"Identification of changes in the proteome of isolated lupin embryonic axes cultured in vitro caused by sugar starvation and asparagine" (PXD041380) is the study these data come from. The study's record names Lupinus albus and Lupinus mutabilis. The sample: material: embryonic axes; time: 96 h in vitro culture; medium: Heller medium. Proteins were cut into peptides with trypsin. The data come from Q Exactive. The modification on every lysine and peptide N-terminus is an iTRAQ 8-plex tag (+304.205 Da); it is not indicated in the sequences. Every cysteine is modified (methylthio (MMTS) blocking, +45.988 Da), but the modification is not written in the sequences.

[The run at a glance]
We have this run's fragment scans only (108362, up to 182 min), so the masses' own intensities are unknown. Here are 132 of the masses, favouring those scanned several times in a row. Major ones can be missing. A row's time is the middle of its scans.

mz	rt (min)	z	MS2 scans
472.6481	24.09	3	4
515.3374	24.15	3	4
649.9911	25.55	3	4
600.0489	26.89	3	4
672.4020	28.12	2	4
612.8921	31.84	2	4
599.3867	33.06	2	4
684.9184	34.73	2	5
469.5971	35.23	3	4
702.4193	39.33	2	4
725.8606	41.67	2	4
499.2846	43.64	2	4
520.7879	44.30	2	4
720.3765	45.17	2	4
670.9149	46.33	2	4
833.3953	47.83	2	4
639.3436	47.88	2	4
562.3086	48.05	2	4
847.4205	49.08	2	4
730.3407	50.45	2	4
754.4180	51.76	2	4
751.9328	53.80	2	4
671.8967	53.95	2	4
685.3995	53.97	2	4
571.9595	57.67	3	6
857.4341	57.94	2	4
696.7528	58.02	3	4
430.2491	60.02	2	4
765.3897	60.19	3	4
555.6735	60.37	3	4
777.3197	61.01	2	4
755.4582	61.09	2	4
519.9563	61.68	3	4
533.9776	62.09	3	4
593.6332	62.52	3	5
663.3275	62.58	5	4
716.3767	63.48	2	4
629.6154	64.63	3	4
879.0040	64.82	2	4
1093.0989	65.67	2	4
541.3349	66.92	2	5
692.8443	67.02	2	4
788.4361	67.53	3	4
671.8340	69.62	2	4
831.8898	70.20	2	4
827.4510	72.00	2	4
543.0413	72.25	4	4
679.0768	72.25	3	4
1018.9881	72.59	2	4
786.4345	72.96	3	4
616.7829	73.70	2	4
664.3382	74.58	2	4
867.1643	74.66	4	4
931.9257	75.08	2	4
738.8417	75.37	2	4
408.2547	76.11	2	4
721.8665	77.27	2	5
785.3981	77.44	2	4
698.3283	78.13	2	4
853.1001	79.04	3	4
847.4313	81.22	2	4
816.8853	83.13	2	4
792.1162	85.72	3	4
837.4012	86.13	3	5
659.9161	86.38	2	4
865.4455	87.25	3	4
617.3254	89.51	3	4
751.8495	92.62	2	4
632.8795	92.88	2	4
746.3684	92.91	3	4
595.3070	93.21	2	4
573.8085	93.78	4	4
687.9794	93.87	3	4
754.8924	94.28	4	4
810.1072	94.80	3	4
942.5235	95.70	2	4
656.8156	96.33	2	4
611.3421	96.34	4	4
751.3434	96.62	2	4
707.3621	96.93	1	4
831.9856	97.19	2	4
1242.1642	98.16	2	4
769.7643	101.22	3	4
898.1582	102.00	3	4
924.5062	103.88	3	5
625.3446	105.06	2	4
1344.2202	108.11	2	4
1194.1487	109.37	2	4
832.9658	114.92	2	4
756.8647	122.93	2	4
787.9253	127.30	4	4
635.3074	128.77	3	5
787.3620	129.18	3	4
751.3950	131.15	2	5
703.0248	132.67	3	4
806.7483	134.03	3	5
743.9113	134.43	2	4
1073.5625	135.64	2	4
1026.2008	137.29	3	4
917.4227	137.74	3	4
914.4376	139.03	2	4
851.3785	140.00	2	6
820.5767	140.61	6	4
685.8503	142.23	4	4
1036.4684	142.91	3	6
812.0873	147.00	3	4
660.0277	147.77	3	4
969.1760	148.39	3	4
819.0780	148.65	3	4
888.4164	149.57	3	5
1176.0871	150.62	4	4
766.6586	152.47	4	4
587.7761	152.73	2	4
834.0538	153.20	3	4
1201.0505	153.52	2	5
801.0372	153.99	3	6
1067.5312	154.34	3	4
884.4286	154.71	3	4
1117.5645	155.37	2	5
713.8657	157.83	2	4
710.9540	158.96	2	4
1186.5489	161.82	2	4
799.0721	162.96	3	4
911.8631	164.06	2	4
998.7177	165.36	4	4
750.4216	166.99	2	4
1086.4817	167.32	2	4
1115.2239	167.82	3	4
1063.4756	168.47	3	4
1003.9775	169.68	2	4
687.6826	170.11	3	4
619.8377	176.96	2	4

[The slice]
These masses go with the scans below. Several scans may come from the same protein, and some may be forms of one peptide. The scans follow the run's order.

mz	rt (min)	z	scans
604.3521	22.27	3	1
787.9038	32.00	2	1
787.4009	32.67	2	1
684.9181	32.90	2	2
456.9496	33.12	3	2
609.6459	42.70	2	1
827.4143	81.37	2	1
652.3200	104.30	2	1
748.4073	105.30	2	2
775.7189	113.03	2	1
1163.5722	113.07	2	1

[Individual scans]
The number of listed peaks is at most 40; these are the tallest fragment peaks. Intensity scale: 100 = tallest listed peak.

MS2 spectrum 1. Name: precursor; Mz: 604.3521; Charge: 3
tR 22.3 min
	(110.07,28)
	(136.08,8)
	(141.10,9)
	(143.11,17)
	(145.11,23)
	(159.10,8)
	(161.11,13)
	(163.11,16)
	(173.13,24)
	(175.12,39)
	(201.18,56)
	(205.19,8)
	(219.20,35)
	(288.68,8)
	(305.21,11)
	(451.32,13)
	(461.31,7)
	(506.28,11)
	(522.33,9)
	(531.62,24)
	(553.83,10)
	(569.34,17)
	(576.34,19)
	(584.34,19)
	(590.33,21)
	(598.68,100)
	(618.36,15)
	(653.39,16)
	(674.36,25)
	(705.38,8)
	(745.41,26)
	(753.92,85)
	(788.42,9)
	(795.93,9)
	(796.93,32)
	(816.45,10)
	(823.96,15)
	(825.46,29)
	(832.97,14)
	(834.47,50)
Assignments:
175.12 y1
506.28 y4
674.36 y6
553.83 y7^2+
618.36 y8^2+
461.31 b1
576.34 b2
288.68 b2^2+
705.38 b3
569.34 b4^2+
653.39 b6^2+
598.68 prec-NH3^3+
136.08 Imm-Y
305.21 cleaved tag
Candidate peptides:
#1 RDEKPAPYAR: very strong, 99%
Protein: Ribonuclease (LLUT_LOCUS20849, A0AAV1XDG0, Lupinus luteus)

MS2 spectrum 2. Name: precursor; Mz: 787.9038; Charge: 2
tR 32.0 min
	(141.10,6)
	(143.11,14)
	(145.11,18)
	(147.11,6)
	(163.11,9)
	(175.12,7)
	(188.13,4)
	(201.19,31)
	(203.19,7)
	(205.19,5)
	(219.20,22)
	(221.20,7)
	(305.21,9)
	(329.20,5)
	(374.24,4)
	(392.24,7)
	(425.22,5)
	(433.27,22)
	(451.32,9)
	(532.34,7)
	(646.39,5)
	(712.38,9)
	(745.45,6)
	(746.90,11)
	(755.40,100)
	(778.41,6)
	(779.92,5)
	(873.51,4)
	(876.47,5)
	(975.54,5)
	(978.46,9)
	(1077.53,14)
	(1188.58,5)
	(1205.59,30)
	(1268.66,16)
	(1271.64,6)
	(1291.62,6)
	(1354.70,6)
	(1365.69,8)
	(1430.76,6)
Assignments:
175.12 y1
425.22 y3
433.27 b1
532.34 b2
646.39 b3
745.45 b4
873.51 b5
978.46 y8-CH4SO
1077.53 y9-CH4SO
755.40 prec-CH4SO^2+
305.21 cleaved tag
Candidate peptides:
#1 QVNVQM[+15.9949]EYSR at M+1: strong, 90%
Protein: Ribonuclease (LLUT_LOCUS20849, A0AAV1XDG0, Lupinus luteus)

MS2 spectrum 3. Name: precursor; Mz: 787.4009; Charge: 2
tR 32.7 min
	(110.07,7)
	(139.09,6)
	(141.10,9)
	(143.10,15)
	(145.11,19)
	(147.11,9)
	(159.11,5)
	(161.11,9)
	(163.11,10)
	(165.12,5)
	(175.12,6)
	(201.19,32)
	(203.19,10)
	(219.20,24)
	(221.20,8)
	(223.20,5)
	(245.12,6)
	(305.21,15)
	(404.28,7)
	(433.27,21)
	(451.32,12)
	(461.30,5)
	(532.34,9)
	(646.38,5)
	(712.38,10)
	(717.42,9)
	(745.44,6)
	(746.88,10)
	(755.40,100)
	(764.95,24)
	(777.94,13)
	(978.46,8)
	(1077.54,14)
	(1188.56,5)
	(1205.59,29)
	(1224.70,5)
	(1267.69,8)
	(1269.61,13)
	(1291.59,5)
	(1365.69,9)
Assignments:
175.12 y1
433.27 b1
532.34 b2
646.38 b3
745.44 b4
245.12 y2-NH3
978.46 y8-CH4SO
1077.54 y9-CH4SO
755.40 prec-CH4SO^2+
305.21 cleaved tag
Candidate peptides:
#1 QVNVQM[+15.9949]EYSR: strong, 90%
Protein: Ribonuclease (LLUT_LOCUS20849, A0AAV1XDG0, Lupinus luteus)

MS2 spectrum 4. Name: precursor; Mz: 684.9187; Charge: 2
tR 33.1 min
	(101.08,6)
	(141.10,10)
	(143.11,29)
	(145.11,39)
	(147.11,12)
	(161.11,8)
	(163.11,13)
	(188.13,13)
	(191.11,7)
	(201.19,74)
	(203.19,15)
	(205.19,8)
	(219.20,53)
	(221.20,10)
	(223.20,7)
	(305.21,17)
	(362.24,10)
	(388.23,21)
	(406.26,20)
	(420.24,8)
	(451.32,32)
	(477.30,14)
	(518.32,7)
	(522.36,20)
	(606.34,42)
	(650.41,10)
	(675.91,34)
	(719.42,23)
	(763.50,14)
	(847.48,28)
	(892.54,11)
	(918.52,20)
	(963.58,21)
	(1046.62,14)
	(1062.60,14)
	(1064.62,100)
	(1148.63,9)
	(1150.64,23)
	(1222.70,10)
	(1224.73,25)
Assignments:
451.32 y1
522.36 y2
650.41 y3
763.50 y4
892.54 y5
963.58 y6
406.26 b1
477.30 b2
606.34 b3
719.42 b4
847.48 b5
918.52 b6
675.91 prec-H2O^2+
305.21 cleaved tag
Candidate peptides:
#1 TAELQAK: very strong, 99%
Protein: Ribonuclease (LLUT_LOCUS20849, A0AAV1XDG0, Lupinus luteus)

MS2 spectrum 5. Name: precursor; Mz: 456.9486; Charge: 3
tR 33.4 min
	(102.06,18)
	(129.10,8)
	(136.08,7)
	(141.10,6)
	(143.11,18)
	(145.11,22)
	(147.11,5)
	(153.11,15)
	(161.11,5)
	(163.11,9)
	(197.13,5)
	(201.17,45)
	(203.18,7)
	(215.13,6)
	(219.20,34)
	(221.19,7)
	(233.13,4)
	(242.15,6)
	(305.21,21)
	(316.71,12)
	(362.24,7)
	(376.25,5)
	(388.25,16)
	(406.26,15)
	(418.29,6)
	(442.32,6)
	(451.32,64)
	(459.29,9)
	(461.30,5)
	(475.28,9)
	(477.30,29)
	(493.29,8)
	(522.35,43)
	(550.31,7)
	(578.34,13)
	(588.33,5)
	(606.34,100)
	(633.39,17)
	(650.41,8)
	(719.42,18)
The same neutral mass as scan 4, at another charge and at about the same time. Shared peaks include that scan's b1, b2, b3, b4, y1, y2 and y3.
Assignments:
451.32 y1
522.35 y2
650.41 y3
406.26 b1
477.30 b2
606.34 b3
719.42 b4
633.39 y3-NH3
459.29 b2-H2O
588.33 b3-H2O
578.34 a3
242.15 internal LQ
305.21 cleaved tag
Candidate peptides:
#1 TAELQAK: very strong, 99%
Protein: Ribonuclease (LLUT_LOCUS20849, A0AAV1XDG0, Lupinus luteus)

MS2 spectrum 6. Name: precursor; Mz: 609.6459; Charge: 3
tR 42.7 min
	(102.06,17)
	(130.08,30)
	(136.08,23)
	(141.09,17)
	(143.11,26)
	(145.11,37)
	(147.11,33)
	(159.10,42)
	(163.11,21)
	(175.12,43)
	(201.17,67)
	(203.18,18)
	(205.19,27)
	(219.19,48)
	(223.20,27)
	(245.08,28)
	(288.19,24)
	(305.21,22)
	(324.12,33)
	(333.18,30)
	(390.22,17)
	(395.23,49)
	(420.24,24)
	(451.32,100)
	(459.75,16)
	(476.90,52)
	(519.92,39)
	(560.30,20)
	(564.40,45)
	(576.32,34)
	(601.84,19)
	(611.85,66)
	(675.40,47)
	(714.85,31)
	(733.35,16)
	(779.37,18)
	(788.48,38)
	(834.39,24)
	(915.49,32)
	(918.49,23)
Assignments:
175.12 y1
395.23 b5^2+
918.49 b6
459.75 b6^2+
136.08 Imm-Y
305.21 cleaved tag
Candidate peptides:
#1 RGGVDEPYAWESR at M+1: very weak, 25%
Protein: a variant or close relative of Ribonuclease (LLUT_LOCUS20849, A0AAV1XDG0, Lupinus luteus), if the peptide is right

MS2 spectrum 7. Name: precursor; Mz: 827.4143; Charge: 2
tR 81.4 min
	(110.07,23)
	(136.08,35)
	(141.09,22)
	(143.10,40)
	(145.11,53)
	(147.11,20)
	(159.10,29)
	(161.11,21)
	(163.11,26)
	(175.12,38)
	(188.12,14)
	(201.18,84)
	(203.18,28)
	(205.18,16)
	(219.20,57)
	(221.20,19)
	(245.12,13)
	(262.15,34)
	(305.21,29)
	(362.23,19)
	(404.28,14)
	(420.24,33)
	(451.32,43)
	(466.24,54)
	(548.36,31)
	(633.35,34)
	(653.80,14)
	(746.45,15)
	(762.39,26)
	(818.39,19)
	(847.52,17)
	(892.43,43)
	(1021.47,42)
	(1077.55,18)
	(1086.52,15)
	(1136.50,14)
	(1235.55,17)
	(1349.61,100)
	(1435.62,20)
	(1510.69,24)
Assignments:
175.12 y1
262.15 y2
892.43 y7
1021.47 y8
1136.50 y9
1235.55 y10
362.23 b1
633.35 b4
762.39 b5
1077.55 b8
305.21 cleaved tag
Candidate peptides:
#1 GGVDEPFAWESR: very strong, 99%
Protein: Ribonuclease (LLUT_LOCUS20849, A0AAV1XDG0, Lupinus luteus)

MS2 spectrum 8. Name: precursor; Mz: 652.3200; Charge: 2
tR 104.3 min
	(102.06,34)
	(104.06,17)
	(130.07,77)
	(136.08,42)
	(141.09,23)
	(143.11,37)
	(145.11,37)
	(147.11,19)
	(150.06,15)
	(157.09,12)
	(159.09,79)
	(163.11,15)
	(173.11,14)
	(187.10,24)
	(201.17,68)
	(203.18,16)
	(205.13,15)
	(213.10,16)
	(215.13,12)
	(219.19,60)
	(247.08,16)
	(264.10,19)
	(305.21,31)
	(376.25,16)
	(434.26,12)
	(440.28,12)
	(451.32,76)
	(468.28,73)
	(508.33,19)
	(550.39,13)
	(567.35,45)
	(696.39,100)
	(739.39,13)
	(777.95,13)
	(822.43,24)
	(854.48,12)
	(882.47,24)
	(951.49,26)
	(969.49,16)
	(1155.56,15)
Assignments:
150.06 y1
264.10 y2
468.28 b1
567.35 b2
696.39 b3
882.47 b4
969.49 b5
247.08 y2-NH3
951.49 b5-H2O
440.28 a1
854.48 a4
136.08 Imm-Y
159.09 Imm-W
305.21 cleaved tag
Candidate peptides:
#1 YVEWSANM: very strong, 99%
Protein: Ribonuclease (LLUT_LOCUS20849, A0AAV1XDG0, Lupinus luteus)

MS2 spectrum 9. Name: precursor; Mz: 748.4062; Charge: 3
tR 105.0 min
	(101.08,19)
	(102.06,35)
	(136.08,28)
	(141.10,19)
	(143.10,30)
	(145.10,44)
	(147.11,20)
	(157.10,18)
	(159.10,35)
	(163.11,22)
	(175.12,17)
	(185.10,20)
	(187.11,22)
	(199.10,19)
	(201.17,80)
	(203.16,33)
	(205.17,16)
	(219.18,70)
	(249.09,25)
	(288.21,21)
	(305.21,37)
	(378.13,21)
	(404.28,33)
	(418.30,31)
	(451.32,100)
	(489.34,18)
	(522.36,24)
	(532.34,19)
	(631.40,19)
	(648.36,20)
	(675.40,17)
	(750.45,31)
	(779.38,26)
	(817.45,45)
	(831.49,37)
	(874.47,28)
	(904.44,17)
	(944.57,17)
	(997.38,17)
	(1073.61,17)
Assignments:
451.32 y1
522.36 y2
418.30 b1
489.34 b2
831.49 b5
944.57 b6
1073.61 b7
305.21 cleaved tag
Candidate peptides:
#1 LALDNLEN[+0.9840]FQEEAK: weak, 50%
#2 LALDNLENFQ[+0.9840]EEAK: very weak, 20%
#3 LALDNLENFQEEAK at M+1: very weak, 20%
The extra dalton could be deamidation or an isotope peak.
Protein: Ribonuclease (LLUT_LOCUS20849, A0AAV1XDG0, Lupinus luteus)

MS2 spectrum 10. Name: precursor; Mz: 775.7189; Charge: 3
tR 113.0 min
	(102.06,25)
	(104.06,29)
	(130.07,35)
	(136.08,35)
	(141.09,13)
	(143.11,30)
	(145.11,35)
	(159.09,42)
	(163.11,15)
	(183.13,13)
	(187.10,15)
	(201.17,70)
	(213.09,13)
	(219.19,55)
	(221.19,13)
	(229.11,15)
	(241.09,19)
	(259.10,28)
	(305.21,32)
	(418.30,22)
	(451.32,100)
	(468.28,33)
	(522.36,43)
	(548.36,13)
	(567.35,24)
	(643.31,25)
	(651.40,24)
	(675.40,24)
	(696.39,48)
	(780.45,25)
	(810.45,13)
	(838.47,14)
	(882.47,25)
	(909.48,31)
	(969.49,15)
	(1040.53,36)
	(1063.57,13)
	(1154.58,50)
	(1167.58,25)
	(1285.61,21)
Compared with scan 8, the neutral mass is about 1021.51 Da heavier. Shared peaks include that scan's b1, b2, b3, b4 and b5.
Assignments:
451.32 y1
522.36 y2
651.40 y3
780.45 y4
909.48 y5
643.31 y8^2+
468.28 b1
567.35 b2
696.39 b3
882.47 b4
969.49 b5
1040.53 b6
1154.58 b7
1285.61 b8
136.08 Imm-Y
159.09 Imm-W
305.21 cleaved tag
Candidate peptides:
#1 YVEWSANMMEEEAK: very strong, 99%
Protein: Ribonuclease (LLUT_LOCUS20849, A0AAV1XDG0, Lupinus luteus)

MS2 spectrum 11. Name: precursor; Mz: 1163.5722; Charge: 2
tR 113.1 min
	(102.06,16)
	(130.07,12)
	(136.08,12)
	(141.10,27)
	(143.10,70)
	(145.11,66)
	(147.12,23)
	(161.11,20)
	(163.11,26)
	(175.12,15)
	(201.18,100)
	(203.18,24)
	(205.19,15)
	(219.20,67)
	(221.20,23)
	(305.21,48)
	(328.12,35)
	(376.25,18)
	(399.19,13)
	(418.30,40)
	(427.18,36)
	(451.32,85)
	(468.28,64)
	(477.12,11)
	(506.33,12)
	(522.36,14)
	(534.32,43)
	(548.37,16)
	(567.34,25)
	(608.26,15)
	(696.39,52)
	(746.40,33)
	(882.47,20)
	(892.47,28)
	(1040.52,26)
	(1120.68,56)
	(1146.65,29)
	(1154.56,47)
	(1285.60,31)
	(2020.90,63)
Assignments:
451.32 y1
522.36 y2
468.28 b1
567.34 b2
696.39 b3
882.47 b4
1040.52 b6
1154.56 b7
1285.60 b8
102.06 Imm-E
136.08 Imm-Y
305.21 cleaved tag
Candidate peptides:
#1 YVEWSANMMEEEAK at M+1: very strong, 99%
Protein: Ribonuclease (LLUT_LOCUS20849, A0AAV1XDG0, Lupinus luteus)

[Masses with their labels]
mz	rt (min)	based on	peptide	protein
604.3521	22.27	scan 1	RDEKPAPYAR	Ribonuclease (A0AAV1XDG0)
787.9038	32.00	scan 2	QVNVQM[+15.9949]EYSR at M+1	Ribonuclease (A0AAV1XDG0)
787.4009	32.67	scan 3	QVNVQM[+15.9949]EYSR	Ribonuclease (A0AAV1XDG0)
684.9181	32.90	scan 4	TAELQAK	Ribonuclease (A0AAV1XDG0)
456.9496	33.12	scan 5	TAELQAK	Ribonuclease (A0AAV1XDG0)
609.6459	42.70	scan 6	RGGVDEPYAWESR at M+1 (only a guess)	a variant or close relative of Ribonuclease (A0AAV1XDG0), if the peptide is right
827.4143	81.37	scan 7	GGVDEPFAWESR	Ribonuclease (A0AAV1XDG0)
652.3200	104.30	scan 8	YVEWSANM	Ribonuclease (A0AAV1XDG0)
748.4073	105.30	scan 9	LALDNLEN[+0.9840]FQEEAK (uncertain)	Ribonuclease (A0AAV1XDG0)
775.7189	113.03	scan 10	YVEWSANMMEEEAK	Ribonuclease (A0AAV1XDG0)
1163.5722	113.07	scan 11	YVEWSANMMEEEAK at M+1	Ribonuclease (A0AAV1XDG0)

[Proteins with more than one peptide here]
- Scans 1, 2, 3, 4, 5, 7, 8, 9, 10 and 11: 7 peptides of Ribonuclease (LLUT_LOCUS20849, A0AAV1XDG0, Lupinus luteus). These scans cover residues 51-62, 326-339, 344-350, 421-430, 444-453 and 941-954 of its 983 residues. Scan 6 may belong here too.